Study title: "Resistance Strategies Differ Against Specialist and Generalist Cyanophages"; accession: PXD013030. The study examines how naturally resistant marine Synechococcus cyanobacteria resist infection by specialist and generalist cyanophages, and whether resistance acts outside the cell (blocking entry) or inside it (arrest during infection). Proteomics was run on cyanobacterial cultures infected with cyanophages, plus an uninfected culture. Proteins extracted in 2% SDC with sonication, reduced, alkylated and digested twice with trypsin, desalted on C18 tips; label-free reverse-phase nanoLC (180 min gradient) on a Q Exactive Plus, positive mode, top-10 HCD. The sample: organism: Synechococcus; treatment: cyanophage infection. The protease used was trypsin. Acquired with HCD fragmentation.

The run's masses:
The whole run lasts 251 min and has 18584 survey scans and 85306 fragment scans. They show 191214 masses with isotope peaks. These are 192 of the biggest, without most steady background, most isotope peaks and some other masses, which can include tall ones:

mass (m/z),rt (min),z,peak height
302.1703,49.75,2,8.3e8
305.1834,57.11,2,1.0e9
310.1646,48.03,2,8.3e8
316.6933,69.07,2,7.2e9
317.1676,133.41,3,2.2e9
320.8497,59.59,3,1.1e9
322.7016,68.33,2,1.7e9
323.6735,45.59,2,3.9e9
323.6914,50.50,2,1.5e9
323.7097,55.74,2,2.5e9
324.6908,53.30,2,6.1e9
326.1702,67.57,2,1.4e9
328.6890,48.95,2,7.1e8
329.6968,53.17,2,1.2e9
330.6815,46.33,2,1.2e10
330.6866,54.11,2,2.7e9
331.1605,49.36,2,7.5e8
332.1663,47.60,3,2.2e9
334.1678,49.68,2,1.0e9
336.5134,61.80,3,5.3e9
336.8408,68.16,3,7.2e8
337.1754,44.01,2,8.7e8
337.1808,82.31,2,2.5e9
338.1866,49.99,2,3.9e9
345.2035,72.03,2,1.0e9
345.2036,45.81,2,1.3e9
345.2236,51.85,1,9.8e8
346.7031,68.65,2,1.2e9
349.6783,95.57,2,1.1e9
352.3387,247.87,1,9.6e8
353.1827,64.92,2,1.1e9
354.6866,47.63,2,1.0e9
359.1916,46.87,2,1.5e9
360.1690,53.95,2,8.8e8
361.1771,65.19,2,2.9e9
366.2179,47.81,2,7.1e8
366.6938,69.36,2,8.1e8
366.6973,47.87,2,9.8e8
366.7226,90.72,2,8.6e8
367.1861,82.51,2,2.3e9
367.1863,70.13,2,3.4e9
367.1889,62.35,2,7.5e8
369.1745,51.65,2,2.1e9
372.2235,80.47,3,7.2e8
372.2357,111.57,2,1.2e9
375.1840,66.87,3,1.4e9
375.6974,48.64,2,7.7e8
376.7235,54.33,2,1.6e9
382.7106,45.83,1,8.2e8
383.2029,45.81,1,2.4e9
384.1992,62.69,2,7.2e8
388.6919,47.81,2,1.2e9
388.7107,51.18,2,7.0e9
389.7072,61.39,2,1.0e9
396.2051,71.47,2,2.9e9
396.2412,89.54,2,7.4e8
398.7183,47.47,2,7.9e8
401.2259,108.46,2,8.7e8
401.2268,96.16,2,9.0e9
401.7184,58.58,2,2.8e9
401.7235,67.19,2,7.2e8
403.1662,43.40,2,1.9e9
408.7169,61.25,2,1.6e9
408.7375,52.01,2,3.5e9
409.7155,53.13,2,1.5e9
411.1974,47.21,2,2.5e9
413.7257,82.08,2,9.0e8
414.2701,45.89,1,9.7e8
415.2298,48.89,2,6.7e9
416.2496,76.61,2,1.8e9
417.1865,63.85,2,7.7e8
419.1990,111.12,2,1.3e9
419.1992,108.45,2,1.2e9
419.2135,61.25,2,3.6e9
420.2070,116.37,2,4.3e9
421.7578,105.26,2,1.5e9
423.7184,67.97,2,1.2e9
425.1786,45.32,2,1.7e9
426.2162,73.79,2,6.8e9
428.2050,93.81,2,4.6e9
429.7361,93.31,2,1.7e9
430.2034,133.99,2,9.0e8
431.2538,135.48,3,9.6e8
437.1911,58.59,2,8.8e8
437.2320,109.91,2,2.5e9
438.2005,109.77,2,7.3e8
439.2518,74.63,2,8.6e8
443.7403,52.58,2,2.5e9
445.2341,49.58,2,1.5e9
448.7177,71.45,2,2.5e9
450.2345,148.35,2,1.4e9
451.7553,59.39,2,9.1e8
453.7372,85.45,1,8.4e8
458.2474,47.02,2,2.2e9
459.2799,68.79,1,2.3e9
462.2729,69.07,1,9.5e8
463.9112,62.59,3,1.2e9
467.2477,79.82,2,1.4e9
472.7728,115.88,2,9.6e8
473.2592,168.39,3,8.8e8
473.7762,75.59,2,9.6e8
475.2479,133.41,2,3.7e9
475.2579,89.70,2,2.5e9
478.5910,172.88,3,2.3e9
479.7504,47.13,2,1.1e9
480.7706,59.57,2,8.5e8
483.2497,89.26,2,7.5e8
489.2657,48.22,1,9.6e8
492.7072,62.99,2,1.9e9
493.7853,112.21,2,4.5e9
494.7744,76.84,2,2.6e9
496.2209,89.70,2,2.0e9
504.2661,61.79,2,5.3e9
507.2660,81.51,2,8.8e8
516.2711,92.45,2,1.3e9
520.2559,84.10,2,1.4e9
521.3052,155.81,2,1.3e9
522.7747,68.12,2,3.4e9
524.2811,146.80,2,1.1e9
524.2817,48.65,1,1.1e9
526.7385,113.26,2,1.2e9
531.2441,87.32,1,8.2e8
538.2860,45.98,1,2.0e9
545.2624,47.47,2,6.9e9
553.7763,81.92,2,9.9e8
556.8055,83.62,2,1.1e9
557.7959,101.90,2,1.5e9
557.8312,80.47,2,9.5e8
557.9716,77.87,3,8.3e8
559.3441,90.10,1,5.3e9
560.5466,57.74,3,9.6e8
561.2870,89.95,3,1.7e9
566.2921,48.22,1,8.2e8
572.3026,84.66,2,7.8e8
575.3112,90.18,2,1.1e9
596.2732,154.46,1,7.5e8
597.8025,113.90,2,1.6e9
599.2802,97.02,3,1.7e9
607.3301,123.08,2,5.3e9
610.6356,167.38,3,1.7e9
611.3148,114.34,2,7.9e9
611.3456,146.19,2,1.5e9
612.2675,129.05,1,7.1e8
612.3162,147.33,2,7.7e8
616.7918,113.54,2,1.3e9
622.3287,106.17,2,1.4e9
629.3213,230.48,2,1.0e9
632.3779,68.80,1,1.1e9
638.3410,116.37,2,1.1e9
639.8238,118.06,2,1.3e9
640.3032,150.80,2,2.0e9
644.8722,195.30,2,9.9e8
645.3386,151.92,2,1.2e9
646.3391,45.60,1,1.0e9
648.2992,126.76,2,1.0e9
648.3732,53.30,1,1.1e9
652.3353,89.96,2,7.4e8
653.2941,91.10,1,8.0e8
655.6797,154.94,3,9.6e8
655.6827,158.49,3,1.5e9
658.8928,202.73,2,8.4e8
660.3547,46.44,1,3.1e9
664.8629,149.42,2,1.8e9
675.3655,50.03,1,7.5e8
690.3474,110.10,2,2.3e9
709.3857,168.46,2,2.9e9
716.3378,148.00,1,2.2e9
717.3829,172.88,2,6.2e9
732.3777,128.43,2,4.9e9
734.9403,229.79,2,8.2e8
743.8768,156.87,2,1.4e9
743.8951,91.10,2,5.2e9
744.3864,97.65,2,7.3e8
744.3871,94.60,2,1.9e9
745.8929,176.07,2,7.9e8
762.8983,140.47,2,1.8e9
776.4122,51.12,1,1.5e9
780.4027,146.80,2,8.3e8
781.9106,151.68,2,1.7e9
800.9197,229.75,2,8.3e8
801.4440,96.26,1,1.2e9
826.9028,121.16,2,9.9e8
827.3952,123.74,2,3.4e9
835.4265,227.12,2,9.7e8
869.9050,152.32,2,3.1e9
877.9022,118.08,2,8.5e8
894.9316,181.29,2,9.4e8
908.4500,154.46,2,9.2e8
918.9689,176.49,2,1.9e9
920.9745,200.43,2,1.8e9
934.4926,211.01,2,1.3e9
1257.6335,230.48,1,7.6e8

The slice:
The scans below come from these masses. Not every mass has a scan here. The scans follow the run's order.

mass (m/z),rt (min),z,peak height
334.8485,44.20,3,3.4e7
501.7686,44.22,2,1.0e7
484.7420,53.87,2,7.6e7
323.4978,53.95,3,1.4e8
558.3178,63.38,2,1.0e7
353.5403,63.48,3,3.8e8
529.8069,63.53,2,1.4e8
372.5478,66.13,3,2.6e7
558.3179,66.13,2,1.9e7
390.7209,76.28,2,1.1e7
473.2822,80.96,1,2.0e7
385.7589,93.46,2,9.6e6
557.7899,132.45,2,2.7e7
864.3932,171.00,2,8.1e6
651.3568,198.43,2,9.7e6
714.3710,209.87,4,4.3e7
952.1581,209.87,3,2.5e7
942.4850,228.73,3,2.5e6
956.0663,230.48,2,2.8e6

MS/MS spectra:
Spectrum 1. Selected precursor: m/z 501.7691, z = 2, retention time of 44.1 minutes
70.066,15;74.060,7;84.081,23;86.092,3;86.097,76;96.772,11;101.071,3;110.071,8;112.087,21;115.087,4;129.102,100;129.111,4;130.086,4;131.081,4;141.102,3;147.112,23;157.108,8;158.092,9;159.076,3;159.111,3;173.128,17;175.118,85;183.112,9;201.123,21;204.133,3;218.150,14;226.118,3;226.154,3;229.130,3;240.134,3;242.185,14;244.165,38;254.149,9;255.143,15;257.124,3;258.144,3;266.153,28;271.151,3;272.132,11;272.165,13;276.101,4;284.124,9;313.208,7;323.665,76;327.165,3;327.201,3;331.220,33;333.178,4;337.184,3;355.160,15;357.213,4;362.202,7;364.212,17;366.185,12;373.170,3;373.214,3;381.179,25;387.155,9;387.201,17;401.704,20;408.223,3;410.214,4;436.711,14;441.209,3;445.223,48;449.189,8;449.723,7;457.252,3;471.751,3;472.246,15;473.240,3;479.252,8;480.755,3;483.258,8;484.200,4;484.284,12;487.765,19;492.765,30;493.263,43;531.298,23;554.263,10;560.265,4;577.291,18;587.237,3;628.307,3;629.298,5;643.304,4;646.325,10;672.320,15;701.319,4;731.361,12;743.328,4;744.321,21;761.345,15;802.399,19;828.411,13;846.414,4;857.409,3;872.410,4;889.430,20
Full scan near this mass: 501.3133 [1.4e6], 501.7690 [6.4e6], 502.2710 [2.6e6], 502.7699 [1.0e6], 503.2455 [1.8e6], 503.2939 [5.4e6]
Sequence: LKDDAERR - firm, 99%
Assigned peaks: 84.081: imm. K-NH3, 86.097: imm. L/I, 112.087: imm. R-NH3, 129.111: imm. R, 157.108: y1-H2O, 158.092: y1-NH3, 175.118: y1, 242.185: b2, 266.153: y4 2+, 313.208: y2-H2O, 323.665: y5 2+, 331.220: y2, 357.213: b3, 381.179: y6 2+, 436.711: y7-NH3 2+, 445.223: y7 2+, 472.246: b4, 492.765: precursor-H2O 2+, 493.263: precursor-NH3 2+, 531.298: y4, 628.307: y5-H2O, 629.298: y5-NH3, 646.325: y5, 672.320: b6, 744.321: y6-NH3, 761.345: y6, 828.411: b7, 872.410: y7-NH3

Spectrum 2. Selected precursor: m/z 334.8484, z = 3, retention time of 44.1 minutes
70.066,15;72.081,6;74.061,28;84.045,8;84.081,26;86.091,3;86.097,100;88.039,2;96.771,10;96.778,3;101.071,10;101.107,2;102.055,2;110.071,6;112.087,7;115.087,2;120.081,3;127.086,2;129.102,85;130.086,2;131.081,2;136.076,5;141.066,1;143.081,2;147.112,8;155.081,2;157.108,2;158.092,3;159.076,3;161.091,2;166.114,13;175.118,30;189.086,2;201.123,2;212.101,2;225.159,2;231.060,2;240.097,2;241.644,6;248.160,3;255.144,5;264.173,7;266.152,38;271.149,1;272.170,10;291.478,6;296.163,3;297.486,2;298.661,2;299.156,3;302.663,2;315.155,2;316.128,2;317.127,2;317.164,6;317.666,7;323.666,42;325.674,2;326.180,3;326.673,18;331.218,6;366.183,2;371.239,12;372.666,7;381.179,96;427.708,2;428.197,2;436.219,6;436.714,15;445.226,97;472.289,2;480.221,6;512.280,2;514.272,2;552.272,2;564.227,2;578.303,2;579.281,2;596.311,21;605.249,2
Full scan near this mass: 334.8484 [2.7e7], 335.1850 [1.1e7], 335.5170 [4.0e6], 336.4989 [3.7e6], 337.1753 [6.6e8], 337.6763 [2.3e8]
The same neutral mass as scan 1, at another charge and at about the same time. Shared peaks include scan 1's y1, y2, y4 2+, y5 2+, y6 2+ and y7 2+.
Sequence: LKDDAERR - firm, 99%
Assigned peaks: 84.045: imm. E-H2O, 84.081: imm. K-NH3, 86.097: imm. L/I, 88.039: imm. D, 101.107: imm. K, 102.055: imm. E, 112.087: imm. R-NH3, 157.108: y1-H2O, 158.092: y1-NH3, 166.114: y2 2+, 175.118: y1, 225.159: b2-NH3, 231.060: internal DD, 266.152: y4 2+, 315.155: y5-NH3 2+, 323.666: y5 2+, 331.218: y2, 372.666: y6-NH3 2+, 381.179: y6 2+, 436.219: y7-H2O 2+, 436.714: y7-NH3 2+, 445.226: y7 2+, 514.272: y4-NH3

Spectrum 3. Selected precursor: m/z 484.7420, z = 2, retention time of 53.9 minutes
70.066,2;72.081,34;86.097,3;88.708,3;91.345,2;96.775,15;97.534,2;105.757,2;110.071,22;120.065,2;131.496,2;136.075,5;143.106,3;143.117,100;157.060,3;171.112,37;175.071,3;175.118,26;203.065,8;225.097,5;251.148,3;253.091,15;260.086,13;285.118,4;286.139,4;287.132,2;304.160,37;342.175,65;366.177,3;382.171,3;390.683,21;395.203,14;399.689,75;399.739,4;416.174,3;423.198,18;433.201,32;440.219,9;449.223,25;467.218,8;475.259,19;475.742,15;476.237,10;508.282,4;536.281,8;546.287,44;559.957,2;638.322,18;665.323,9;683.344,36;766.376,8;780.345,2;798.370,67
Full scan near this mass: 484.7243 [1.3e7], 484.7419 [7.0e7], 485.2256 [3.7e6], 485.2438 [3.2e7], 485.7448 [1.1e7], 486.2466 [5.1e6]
Sequence: AVDHIEER - firm, 99%
Assigned peaks: 72.081: imm. V, 86.097: imm. L/I, 110.071: imm. H, 143.117: a2, 171.112: b2, 175.118: y1, 225.097: internal DH-CO, 251.148: internal HI, 253.091: internal DH, 286.139: b3, 287.132: y2-NH3, 304.160: y2, 342.175: y5 2+, 366.177: internal DHI, 390.683: y6-H2O 2+, 395.203: a4, 399.689: y6 2+, 416.174: y3-NH3, 423.198: b4, 433.201: y3, 440.219: y7-H2O 2+, 449.223: y7 2+, 508.282: a5, 536.281: b5, 546.287: y4, 665.323: b6, 683.344: y5, 798.370: y6

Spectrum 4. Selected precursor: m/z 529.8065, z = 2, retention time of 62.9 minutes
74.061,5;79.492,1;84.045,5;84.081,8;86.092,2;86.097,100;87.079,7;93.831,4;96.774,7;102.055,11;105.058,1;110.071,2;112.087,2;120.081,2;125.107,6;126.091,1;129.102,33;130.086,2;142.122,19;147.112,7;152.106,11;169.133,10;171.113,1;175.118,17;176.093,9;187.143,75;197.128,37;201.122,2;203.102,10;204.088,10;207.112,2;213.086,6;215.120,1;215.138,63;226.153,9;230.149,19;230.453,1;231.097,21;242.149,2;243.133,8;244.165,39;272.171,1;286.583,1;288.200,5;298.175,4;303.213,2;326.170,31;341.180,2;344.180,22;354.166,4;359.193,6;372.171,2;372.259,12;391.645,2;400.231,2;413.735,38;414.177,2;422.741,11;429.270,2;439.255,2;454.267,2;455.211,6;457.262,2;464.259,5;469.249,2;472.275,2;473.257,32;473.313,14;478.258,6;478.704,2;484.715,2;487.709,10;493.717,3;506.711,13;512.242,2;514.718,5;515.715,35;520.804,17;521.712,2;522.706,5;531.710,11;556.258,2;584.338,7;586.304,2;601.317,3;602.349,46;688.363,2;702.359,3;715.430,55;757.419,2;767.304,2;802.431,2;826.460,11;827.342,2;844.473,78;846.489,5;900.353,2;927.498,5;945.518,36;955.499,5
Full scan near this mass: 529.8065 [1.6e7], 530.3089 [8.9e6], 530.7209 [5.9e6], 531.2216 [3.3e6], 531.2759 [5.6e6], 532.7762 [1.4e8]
Sequence: LTELETKPK - firm, 99%
Assigned peaks: 74.061: imm. T, 84.045: imm. E-H2O, 84.081: imm. K-NH3, 86.097: imm. L/I, 102.055: imm. E, 129.102: y1-H2O, 130.086: y1-NH3, 147.112: y1, 187.143: a2, 197.128: b2-H2O, 203.102: internal TE-CO, 213.086: internal TE-H2O, 215.138: b2, 226.153: y2-H2O, 230.149: internal TK, 231.097: internal TE, 243.133: internal EL, 244.165: y2, 326.170: b3-H2O, 341.180: internal ETK-H2O, 344.180: b3, 359.193: internal ETK, 372.259: y3, 413.735: y7-H2O 2+, 422.741: y7 2+, 429.270: a4, 439.255: b4-H2O, 457.262: b4, 464.259: y8-H2O 2+, 472.275: internal LETK, 520.804: precursor-H2O 2+, 584.338: y5-H2O, 586.304: b5, 602.349: y5, 715.430: y6, 826.460: y7-H2O, 844.473: y7, 945.518: y8

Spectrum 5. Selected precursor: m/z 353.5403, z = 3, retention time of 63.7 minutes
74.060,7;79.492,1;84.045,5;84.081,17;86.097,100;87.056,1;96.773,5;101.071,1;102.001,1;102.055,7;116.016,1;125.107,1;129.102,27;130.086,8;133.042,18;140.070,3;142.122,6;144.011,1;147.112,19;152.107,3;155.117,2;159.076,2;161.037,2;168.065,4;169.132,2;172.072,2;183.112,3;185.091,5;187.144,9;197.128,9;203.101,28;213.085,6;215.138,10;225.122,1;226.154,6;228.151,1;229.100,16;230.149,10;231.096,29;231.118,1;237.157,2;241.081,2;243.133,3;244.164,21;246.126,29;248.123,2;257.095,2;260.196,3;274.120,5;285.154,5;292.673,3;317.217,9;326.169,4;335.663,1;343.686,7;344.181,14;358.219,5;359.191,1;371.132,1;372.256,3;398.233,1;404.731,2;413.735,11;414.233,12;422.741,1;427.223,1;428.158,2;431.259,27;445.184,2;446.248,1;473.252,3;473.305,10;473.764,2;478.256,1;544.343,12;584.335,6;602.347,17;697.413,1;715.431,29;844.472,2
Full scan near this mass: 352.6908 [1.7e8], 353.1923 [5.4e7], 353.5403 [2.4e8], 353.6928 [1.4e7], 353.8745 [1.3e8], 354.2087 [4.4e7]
Same neutral mass as scan 4, at another charge. The peaks in common include scan 4's b3, y1, y2, y3, y5, y6, y7 and y7 2+.
Sequence: LTELETKPK - firm, 99%
Assigned peaks: 74.060: y1 2+, 84.045: imm. E-H2O, 84.081: imm. K-NH3, 86.097: imm. L/I, 102.055: imm. E, 129.102: y1-H2O, 130.086: y1-NH3, 147.112: y1, 187.144: a2, 197.128: b2-H2O, 203.101: internal TE-CO, 213.085: internal TE-H2O, 215.138: b2, 225.122: internal EL-H2O, 226.154: y2-H2O, 228.151: y4-H2O 2+, 230.149: internal TK, 231.096: internal TE, 237.157: y4 2+, 243.133: internal EL, 244.164: y2, 292.673: y5-H2O 2+, 326.169: b3-H2O, 344.181: b3, 358.219: y6 2+, 359.191: internal ETK, 372.256: y3, 413.735: y7-H2O 2+, 422.741: y7 2+, 473.305: y4, 584.335: y5-H2O, 602.347: y5, 697.413: y6-H2O, 715.431: y6, 844.472: y7

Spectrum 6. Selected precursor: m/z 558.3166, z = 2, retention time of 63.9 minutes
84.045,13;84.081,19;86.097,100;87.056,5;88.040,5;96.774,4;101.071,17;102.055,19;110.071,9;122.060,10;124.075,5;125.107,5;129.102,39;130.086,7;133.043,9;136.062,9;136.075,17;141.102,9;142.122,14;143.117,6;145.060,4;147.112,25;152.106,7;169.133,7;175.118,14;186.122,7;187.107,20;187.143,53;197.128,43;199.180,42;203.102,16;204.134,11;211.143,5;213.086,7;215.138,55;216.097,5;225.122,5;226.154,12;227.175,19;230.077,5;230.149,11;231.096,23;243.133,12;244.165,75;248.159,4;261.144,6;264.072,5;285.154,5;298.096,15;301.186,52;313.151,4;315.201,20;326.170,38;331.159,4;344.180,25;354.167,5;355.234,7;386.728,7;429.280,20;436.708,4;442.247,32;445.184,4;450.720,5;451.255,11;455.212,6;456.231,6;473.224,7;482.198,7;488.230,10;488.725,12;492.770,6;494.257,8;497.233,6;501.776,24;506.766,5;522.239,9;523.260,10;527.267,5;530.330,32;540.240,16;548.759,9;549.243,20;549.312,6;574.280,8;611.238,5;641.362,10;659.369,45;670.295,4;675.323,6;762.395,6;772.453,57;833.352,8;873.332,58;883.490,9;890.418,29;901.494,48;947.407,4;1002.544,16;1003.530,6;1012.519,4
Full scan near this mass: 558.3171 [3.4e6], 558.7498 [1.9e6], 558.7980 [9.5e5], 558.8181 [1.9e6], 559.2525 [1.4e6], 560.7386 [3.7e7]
Compared with scan 5, this peptide measures about 57.02 Da heavier. The peaks in common include that scan's b2, b3, y1 and y2. Shifted by that mass, divided by the ion's charge: scan 5's y3 to 429.280, y4 to 530.330, y5 to 659.369, y6 to 772.453, y6 2+ to 386.728.
Sequence: LTELETK[Carbamidomethyl]PK - fair, 75%
Assigned peaks: 84.045: imm. E-H2O, 84.081: imm. K-NH3, 86.097: imm. L/I, 102.055: imm. E, 129.102: y1-H2O, 130.086: y1-NH3, 147.112: y1, 187.143: a2, 197.128: b2-H2O, 203.102: internal TE-CO, 213.086: internal TE-H2O, 215.138: b2, 225.122: internal EL-H2O, 226.154: y2-H2O, 231.096: internal TE, 243.133: internal EL, 244.165: y2, 326.170: b3-H2O, 344.180: b3, 386.728: y6 2+, 429.280: y3, 442.247: y7-H2O 2+, 451.255: y7 2+, 473.224: internal TELE, 492.770: y8-H2O 2+, 501.776: y8 2+, 530.330: y4, 549.312: precursor-H2O 2+, 641.362: y5-H2O, 659.369: y5, 772.453: y6, 883.490: y7-H2O, 901.494: y7, 1002.544: y8

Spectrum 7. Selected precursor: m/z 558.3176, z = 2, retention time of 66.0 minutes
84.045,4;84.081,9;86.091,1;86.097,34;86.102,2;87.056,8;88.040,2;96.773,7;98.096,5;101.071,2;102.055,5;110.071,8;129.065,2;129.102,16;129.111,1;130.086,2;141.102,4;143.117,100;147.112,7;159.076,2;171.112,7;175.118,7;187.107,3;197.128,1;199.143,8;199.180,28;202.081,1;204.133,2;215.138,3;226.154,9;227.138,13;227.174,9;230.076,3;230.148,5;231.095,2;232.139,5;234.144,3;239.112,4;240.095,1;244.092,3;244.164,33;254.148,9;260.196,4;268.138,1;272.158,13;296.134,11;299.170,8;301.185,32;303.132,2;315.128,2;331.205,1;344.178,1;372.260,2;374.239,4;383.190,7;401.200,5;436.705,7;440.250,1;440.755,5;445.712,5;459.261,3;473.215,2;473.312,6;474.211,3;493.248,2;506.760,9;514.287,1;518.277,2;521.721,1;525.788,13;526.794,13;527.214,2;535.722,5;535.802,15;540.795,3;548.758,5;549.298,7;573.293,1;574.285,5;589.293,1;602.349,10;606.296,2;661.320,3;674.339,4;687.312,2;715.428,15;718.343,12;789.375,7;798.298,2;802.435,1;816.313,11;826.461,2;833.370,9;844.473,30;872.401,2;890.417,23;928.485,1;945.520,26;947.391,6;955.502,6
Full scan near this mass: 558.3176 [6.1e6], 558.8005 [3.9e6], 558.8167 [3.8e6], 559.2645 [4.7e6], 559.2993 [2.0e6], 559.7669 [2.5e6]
Against scan 5, this peptide measures about 57.02 Da heavier. Recurring here: that scan's y1, y2, y3, y4, y5, y6 and y7. Moved by the same mass: that scan's b2 to 272.158, b3 to 401.200.
Sequence: [Carbamidomethyl]-LTELETKPK - good, 85%
Assigned peaks: 84.045: imm. E-H2O, 84.081: imm. K-NH3, 86.097: imm. L/I, 102.055: imm. E, 129.102: y1-H2O, 130.086: y1-NH3, 143.117: a1, 147.112: y1, 171.112: b1, 226.154: y2-H2O, 227.138: y2-NH3, 230.148: internal TK, 231.095: internal TE, 244.164: y2, 254.148: b2-H2O, 272.158: b2, 344.178: internal TEL, 372.260: y3, 383.190: b3-H2O, 401.200: b3, 473.312: y4, 514.287: b4, 602.349: y5, 715.428: y6, 826.461: y7-H2O, 844.473: y7, 928.485: y8-NH3, 945.520: y8

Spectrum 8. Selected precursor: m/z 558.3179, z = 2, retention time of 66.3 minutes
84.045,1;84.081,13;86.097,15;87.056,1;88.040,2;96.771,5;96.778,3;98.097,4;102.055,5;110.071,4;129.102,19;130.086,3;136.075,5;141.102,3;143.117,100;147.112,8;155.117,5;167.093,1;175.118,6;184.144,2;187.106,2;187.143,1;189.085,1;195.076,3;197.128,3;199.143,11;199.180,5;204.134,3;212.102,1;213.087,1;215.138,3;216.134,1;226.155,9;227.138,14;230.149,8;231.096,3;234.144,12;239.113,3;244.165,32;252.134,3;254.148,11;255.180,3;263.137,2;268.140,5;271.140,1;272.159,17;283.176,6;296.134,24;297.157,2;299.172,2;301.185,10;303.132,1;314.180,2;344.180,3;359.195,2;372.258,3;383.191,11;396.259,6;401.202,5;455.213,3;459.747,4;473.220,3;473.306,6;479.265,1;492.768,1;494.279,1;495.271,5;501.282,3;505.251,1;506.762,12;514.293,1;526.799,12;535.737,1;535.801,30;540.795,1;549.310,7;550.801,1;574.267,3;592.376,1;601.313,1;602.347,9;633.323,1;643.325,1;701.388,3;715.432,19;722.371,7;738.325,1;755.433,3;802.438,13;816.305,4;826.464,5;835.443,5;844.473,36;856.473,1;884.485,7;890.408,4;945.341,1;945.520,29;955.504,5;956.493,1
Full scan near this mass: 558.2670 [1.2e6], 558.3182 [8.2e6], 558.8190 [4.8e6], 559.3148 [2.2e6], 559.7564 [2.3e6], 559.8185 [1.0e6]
The same precursor as scan 7 and at about the same time. Recurring here: scan 7's y1, y2, y3, y4, y5, y6, y7 and y8.
Sequence: [Carbamidomethyl]-LTELETKPK - fair, 80%
Assigned peaks: 84.045: imm. E-H2O, 84.081: imm. K-NH3, 86.097: imm. L/I, 102.055: imm. E, 129.102: y1-H2O, 130.086: y1-NH3, 143.117: a1, 147.112: y1, 213.087: internal TE-H2O, 226.155: y2-H2O, 227.138: y2-NH3, 230.149: internal TK, 231.096: internal TE, 244.165: y2, 254.148: b2-H2O, 272.159: b2, 344.180: internal TEL, 372.258: y3, 383.191: b3-H2O, 401.202: b3, 473.220: internal TELE, 473.306: y4, 549.310: precursor-H2O 2+, 602.347: y5, 643.325: b5, 715.432: y6, 826.464: y7-H2O, 844.473: y7, 945.520: y8

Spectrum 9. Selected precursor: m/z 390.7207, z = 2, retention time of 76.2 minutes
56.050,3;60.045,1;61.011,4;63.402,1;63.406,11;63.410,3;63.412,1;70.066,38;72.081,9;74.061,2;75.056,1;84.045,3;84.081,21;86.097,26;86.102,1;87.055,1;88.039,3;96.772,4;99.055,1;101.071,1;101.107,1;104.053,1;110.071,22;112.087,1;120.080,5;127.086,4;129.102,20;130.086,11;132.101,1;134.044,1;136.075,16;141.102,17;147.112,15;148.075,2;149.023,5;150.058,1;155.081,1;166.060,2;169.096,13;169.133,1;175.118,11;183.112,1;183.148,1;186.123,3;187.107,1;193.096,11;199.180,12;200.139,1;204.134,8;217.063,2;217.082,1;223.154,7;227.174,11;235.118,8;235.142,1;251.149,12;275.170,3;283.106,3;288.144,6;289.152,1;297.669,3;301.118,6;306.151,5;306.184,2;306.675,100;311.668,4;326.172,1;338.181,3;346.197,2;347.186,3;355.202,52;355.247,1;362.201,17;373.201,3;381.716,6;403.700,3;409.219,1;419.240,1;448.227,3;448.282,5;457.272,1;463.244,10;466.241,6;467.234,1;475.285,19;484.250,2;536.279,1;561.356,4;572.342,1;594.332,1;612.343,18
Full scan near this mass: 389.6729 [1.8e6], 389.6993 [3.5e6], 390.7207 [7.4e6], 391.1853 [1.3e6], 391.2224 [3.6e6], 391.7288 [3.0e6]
Sequence: APHLSAGK - firm, 99%
Assigned peaks: 60.045: imm. S, 70.066: imm. P, 84.081: imm. K-NH3, 86.097: imm. L/I, 101.107: imm. K, 110.071: imm. H, 129.102: y1-H2O, 130.086: y1-NH3, 141.102: a2, 147.112: y1, 169.096: b2, 186.123: y2-H2O, 187.107: y2-NH3, 204.134: y2, 223.154: internal HL-CO, 235.118: internal PH, 251.149: internal HL, 275.170: y3, 288.144: b3-H2O, 297.669: y6-H2O 2+, 306.675: y6 2+, 338.181: internal HLS, 346.197: y7-H2O 2+, 355.202: y7 2+, 362.201: y4, 381.716: precursor-H2O 2+, 409.219: internal HLSA, 419.240: b4, 457.272: y5-H2O, 475.285: y5, 594.332: y6-H2O, 612.343: y6

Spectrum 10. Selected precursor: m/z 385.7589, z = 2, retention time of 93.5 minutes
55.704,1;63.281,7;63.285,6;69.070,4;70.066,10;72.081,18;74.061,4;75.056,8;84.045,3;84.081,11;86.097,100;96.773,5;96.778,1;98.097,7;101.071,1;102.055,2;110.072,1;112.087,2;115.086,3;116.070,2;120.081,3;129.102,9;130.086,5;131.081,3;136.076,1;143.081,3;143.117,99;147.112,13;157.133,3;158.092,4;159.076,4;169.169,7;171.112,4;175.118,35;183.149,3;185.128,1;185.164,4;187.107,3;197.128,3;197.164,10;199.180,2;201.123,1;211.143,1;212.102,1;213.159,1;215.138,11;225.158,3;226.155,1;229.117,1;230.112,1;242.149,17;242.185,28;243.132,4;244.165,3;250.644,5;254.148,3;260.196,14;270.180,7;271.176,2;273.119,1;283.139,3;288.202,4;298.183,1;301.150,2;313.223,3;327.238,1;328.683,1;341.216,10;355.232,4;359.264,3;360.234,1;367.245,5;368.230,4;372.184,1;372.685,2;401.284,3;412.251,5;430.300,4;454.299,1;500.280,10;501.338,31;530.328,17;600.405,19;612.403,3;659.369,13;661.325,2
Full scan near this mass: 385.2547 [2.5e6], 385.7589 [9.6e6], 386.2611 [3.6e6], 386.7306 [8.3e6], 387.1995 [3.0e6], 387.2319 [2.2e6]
Sequence: [Carbamidomethyl]-IVAAVIK - good, 90%
Assigned peaks: 72.081: imm. V, 84.081: imm. K-NH3, 86.097: imm. L/I, 115.086: internal AA-CO, 129.102: y1-H2O, 130.086: y1-NH3, 143.081: internal AA, 143.117: a1, 147.112: y1, 171.112: b1, 185.164: internal VI-CO, 213.159: internal VI, 242.149: internal VAA, 242.185: a2, 260.196: y2, 270.180: b2, 313.223: a3, 341.216: b3, 355.232: internal AAVI, 359.264: y3, 412.251: b4, 430.300: y4, 501.338: y5, 600.405: y6

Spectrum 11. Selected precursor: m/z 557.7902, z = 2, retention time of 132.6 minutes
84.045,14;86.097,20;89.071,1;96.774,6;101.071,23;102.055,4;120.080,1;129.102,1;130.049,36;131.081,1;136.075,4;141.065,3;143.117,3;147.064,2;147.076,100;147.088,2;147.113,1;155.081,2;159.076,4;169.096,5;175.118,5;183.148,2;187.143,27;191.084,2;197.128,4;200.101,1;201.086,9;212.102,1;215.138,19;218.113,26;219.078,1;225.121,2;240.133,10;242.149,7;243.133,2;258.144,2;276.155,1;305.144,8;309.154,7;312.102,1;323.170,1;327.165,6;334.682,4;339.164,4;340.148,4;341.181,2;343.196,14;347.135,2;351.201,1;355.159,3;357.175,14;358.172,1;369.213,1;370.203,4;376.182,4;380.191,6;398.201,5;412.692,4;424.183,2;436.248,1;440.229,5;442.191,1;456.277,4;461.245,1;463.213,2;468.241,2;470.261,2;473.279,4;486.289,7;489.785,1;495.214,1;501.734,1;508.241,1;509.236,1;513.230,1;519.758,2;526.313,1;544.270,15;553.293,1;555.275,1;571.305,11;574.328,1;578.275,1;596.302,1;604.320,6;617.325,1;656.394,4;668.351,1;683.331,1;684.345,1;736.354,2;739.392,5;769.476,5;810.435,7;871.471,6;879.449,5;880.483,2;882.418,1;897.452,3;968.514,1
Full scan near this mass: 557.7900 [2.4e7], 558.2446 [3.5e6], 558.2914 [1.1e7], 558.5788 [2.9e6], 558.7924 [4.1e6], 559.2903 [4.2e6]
Sequence: TLQLDPAASAQ - firm, 99%
Assigned peaks: 84.045: imm. Q-NH3, 86.097: imm. L/I, 101.071: imm. Q, 130.049: y1-NH3, 131.081: internal AS-CO, 141.065: internal AS-H2O, 147.076: y1, 159.076: internal AS, 169.096: internal PA, 187.143: a2, 197.128: b2-H2O, 200.101: y2-H2O, 201.086: y2-NH3, 215.138: b2, 218.113: y2, 240.133: internal PAA, 242.149: internal LQ, 305.144: y3, 327.165: internal PAAS, 343.196: b3, 355.159: internal DPAA, 357.175: internal QLD, 358.172: y4-H2O, 376.182: y4, 398.201: internal PAASA, 456.277: b4, 470.261: internal LQLD, 544.270: y6, 553.293: b5-H2O, 571.305: b5, 668.351: b6, 739.392: b7, 810.435: b8, 879.449: b9-H2O, 882.418: y9-H2O, 897.452: b9, 968.514: b10

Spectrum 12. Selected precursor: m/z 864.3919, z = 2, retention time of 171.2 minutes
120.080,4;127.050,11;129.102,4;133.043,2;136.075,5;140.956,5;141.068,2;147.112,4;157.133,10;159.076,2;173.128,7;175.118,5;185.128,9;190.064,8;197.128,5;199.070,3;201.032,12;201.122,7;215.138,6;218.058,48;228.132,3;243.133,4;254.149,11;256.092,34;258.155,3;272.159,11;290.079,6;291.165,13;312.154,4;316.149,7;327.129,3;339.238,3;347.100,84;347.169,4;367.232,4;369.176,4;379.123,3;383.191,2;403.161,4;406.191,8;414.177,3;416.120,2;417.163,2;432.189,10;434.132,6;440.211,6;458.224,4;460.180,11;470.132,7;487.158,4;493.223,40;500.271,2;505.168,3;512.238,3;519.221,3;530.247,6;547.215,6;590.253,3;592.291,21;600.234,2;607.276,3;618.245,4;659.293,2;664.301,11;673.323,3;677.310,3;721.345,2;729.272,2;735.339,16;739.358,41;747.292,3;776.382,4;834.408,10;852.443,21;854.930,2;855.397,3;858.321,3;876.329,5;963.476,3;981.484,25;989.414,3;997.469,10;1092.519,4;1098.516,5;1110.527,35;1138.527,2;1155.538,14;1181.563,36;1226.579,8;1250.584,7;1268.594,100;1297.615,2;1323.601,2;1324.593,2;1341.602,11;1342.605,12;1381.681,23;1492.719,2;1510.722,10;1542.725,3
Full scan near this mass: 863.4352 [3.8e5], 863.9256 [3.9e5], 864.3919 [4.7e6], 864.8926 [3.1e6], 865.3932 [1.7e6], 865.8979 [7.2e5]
Sequence: GC[Carbamidomethyl]EISAEEIFVSDGSK - firm, 99%
Assigned peaks: 120.080: imm. F, 129.102: y1-H2O, 133.043: imm. C(cam), 147.112: y1, 159.076: internal SA, 173.128: internal IS-CO, 190.064: a2, 201.122: internal IS, 215.138: internal EI-CO, 218.058: b2, 243.133: internal EI, 254.149: internal ISA-H2O, 272.159: internal ISA, 290.079: internal C[Carbamidomethyl]E, 291.165: y3, 347.100: b3, 403.161: internal C[Carbamidomethyl]EI, 406.191: y4, 417.163: internal SAEE, 432.189: a4, 460.180: b4, 493.223: y5, 519.221: a5, 547.215: b5, 592.291: y6, 721.345: y7-H2O, 739.358: y7, 747.292: b7, 852.443: y8, 858.321: b8-H2O, 876.329: b8, 963.476: y9-H2O, 981.484: y9, 989.414: b9, 1092.519: y10-H2O, 1110.527: y10, 1181.563: y11, 1250.584: y12-H2O, 1268.594: y12, 1381.681: y13, 1492.719: y14-H2O, 1510.722: y14

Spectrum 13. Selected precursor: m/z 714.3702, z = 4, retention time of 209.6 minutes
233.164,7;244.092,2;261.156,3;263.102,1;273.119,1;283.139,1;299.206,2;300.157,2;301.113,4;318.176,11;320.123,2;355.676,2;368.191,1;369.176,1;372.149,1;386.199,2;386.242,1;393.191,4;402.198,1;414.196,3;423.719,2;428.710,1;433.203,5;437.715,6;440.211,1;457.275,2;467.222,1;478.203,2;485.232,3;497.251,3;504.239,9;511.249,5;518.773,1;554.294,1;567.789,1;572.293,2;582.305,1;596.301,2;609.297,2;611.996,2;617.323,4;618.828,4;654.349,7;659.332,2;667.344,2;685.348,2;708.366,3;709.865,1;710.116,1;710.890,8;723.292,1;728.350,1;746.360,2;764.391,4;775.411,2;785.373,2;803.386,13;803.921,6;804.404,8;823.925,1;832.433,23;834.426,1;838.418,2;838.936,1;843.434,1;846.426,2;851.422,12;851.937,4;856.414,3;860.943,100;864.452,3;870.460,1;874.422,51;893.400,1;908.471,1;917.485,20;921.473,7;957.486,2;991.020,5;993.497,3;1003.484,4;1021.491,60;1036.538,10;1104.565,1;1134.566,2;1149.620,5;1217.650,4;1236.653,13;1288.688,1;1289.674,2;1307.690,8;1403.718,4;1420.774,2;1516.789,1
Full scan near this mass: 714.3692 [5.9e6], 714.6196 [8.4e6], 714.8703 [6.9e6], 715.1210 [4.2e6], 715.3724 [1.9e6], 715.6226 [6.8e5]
Sequence: KAVSADSSGAFIGGGELASLK[Carbamidomethyl]SFIADGNK - good, 90%
Assigned peaks: 244.092: internal GGE, 261.156: y2, 299.206: b3, 300.157: y6-H2O 2+, 301.113: internal GGGE, 318.176: y3, 386.242: b4, 393.191: b9-H2O 2+, 402.198: b9 2+, 428.710: b10-H2O 2+, 433.203: y4, 437.715: b10 2+, 457.275: b5, 504.239: y5, 511.249: b11 2+, 518.773: y9 2+, 554.294: b6-H2O, 567.789: b12 2+, 596.301: b13 2+, 611.996: y18 3+, 617.323: y6, 618.828: y11 2+, 654.349: y12 2+, 659.332: b7, 709.865: precursor-H2O 4+, 710.116: precursor-NH3 4+, 710.890: y13 2+, 728.350: b8-H2O, 746.360: b8, 764.391: y7, 775.411: y14 2+, 785.373: b9-H2O, 803.386: b9, 803.921: y15 2+, 823.925: y16-NH3 2+, 832.433: y16 2+, 846.426: b26 3+, 851.422: y8, 851.937: y17-H2O 2+, 856.414: b10-H2O, 860.943: y17 2+, 874.422: b10, 917.485: y18 2+, 991.020: y19 2+, 993.497: a11, 1003.484: b11-H2O, 1021.491: b11, 1036.538: y9, 1134.566: b12, 1149.620: y10, 1236.653: y11, 1289.674: y12-H2O, 1307.690: y12, 1420.774: y13

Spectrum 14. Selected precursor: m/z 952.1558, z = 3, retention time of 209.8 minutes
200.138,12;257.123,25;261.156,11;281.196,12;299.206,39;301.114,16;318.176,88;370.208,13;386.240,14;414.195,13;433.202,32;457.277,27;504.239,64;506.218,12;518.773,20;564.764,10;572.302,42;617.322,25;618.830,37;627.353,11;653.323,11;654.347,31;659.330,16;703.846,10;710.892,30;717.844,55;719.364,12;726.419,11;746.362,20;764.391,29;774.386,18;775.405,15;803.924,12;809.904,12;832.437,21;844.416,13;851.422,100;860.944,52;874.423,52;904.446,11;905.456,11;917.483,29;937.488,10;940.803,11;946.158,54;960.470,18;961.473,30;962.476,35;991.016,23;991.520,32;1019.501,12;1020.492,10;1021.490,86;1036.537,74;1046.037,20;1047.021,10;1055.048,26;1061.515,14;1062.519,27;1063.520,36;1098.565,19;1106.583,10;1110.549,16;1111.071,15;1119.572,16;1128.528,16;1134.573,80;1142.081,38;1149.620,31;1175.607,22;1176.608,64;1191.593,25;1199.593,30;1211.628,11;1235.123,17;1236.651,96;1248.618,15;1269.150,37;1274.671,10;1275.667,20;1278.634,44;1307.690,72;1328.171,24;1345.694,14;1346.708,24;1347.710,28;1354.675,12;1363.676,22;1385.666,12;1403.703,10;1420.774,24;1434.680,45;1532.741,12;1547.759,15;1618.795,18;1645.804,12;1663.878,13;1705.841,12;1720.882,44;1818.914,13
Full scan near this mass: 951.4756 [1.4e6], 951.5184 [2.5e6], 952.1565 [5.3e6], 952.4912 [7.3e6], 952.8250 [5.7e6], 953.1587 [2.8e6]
The same neutral mass as scan 13, at another charge and at about the same time. Recurring here: that scan's y13, y13 2+, y14 2+, y15 2+, y16 2+, y17 2+, y18 2+ and y19 2+.
Sequence: KAVSADSSGAFIGGGELASLK[Carbamidomethyl]SFIADGNK - good, 90%
Assigned peaks: 200.138: b2, 261.156: y2, 281.196: b3-H2O, 299.206: b3, 301.114: internal GGGE, 318.176: y3, 386.240: b4, 433.202: y4, 457.277: b5, 504.239: y5, 518.773: y9 2+, 572.302: b6, 617.322: y6, 618.830: y11 2+, 653.323: b15 2+, 654.347: y12 2+, 659.330: b7, 710.892: y13 2+, 717.844: b16 2+, 746.362: b8, 764.391: y7, 774.386: b17 2+, 775.405: y14 2+, 803.924: y15 2+, 809.904: b18 2+, 832.437: y16 2+, 844.416: b19-H2O 2+, 851.422: y8, 860.944: y17 2+, 874.423: b10, 917.483: y18 2+, 946.158: precursor-H2O 3+, 991.016: y19 2+, 991.520: y19 2+ M+1, 1021.490: b11, 1036.537: y9, 1046.037: b22 2+, 1055.048: y21 2+, 1098.565: y22 2+, 1106.583: a12, 1119.572: b23 2+, 1134.573: b12, 1142.081: y23 2+, 1149.620: y10, 1191.593: b13, 1199.593: y24 2+, 1211.628: b25 2+, 1235.123: y25 2+, 1236.651: y11, 1248.618: b14, 1269.150: b26 2+, 1278.634: y26 2+, 1307.690: y12, 1328.171: y27 2+, 1354.675: b28 2+, 1363.676: y28 2+, 1420.774: y13, 1434.680: b16, 1547.759: b17, 1618.795: b18, 1705.841: b19, 1720.882: y17, 1818.914: b20

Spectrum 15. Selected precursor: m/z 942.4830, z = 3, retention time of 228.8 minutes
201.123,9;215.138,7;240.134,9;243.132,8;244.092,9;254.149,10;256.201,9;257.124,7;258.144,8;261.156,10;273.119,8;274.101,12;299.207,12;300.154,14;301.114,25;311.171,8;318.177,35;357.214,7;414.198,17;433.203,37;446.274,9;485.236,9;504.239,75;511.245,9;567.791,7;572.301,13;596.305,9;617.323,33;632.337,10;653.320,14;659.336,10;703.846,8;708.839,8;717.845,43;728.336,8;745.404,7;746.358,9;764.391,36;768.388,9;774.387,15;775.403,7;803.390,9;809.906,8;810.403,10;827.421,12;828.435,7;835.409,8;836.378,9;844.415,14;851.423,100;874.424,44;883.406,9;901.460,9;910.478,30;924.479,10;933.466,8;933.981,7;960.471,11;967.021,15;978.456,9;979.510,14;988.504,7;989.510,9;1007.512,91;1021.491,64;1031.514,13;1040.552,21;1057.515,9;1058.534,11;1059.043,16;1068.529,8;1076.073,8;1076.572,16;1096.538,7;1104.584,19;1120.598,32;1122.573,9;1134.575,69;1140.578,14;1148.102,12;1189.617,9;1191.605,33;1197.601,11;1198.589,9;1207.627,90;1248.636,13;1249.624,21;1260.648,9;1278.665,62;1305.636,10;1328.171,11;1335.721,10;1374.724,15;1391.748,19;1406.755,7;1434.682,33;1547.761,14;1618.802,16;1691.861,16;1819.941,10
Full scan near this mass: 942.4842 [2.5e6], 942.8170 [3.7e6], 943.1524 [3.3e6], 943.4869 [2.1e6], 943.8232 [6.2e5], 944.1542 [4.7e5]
Relative to scan 14, the neutral mass is about 29.02 Da lighter. Recurring here: scan 14's b18 2+, y2, y3, y4, y5, y6, y7 and y8. Moved by the same mass, divided by the ion's charge: scan 14's b22 2+ to 1031.514, y9 to 1007.512, y10 to 1120.598, y11 to 1207.627, y12 to 1278.665.
Sequence: KAVSADSSGAFIGGGELASLK[Formyl]SFIADGNK - good, 90%
Assigned peaks: 201.123: internal SL, 215.138: internal EL-CO, 240.134: internal AVS-H2O, 243.132: internal EL, 244.092: internal GGE, 258.144: internal AVS, 261.156: y2, 274.101: internal SAD, 299.207: b3, 300.154: internal GEL, 301.114: internal GGGE, 318.177: y3, 357.214: internal SLK[Formyl], 433.203: y4, 504.239: y5, 511.245: b11 2+, 567.791: b12 2+, 572.301: b6, 596.305: b13 2+, 617.323: y6, 653.320: b15 2+, 659.336: b7, 708.839: b16-H2O 2+, 717.845: b16 2+, 746.358: b8, 764.391: y7, 774.387: b17 2+, 803.390: b9, 809.906: b18 2+, 810.403: b18 2+ M+1, 844.415: b19-H2O 2+, 851.423: y8, 874.424: b10, 989.510: y9-H2O, 1007.512: y9, 1021.491: b11, 1031.514: b22 2+, 1096.538: b23-NH3 2+, 1120.598: y10, 1134.575: b12, 1189.617: y11-H2O, 1191.605: b13, 1207.627: y11, 1260.648: y12-H2O, 1278.665: y12, 1305.636: b15, 1374.724: y13-NH3, 1391.748: y13, 1434.682: b16, 1547.761: b17, 1618.802: b18, 1691.861: y17

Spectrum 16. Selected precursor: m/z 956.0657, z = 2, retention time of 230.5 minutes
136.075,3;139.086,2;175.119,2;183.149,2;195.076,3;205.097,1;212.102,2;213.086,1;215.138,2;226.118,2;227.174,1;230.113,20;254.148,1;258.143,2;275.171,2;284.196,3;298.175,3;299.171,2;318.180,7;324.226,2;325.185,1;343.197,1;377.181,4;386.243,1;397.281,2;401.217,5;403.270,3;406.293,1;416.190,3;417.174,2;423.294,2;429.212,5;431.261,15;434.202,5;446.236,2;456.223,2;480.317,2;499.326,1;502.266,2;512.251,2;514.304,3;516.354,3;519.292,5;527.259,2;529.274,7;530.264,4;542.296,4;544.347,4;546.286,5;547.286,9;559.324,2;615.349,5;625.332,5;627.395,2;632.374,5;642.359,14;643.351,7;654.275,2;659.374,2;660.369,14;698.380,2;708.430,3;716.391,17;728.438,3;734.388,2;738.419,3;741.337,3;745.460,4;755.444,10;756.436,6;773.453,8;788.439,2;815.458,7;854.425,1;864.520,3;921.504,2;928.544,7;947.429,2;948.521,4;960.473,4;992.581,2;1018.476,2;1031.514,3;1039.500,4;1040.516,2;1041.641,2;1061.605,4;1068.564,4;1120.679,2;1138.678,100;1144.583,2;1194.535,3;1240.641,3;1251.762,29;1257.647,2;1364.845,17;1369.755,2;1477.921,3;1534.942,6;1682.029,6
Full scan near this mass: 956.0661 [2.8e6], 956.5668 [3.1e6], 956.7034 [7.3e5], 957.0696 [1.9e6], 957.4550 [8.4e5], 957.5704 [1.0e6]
Sequence: TQFGLLLPILVGLDGVQK - firm, 99%
Assigned peaks: 205.097: internal FG, 212.102: b2-H2O, 213.086: b2-NH3, 227.174: internal LL, 230.113: b2, 258.143: y2-NH3, 275.171: y2, 284.196: internal GLL, 318.180: internal FGL, 324.226: internal LLP, 377.181: b3, 397.281: internal GLLL, 416.190: b4-H2O, 417.174: b4-NH3, 423.294: internal PILV, 431.261: y4, 434.202: b4, 446.236: internal QFGL, 480.317: internal PILVG, 519.292: a5, 529.274: b5-H2O, 530.264: b5-NH3, 546.286: y5, 547.286: b5, 632.374: a6, 642.359: b6-H2O, 659.374: y6, 660.369: b6, 698.380: y7-H2O, 716.391: y7, 745.460: a7, 755.444: b7-H2O, 773.453: b7, 815.458: y8, 928.544: y9, 1120.679: y11-H2O, 1138.678: y11, 1251.762: y12, 1364.845: y13, 1477.921: y14, 1534.942: y15, 1682.029: y16

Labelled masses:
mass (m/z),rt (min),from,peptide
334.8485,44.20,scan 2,LKDDAERR
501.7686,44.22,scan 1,LKDDAERR
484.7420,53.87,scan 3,AVDHIEER
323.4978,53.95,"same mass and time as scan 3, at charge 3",AVDHIEER
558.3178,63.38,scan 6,LTELETK[Carbamidomethyl]PK (uncertain)
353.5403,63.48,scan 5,LTELETKPK
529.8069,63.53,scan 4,LTELETKPK
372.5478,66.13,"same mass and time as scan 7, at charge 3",[Carbamidomethyl]-LTELETKPK
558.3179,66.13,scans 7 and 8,[Carbamidomethyl]-LTELETKPK
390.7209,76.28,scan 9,APHLSAGK
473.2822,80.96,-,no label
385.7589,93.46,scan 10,[Carbamidomethyl]-IVAAVIK
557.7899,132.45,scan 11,TLQLDPAASAQ
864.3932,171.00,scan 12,GC[Carbamidomethyl]EISAEEIFVSDGSK
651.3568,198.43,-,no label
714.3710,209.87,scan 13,KAVSADSSGAFIGGGELASLK[Carbamidomethyl]SFIADGNK
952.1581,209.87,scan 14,KAVSADSSGAFIGGGELASLK[Carbamidomethyl]SFIADGNK
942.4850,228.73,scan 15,KAVSADSSGAFIGGGELASLK[Formyl]SFIADGNK
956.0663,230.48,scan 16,TQFGLLLPILVGLDGVQK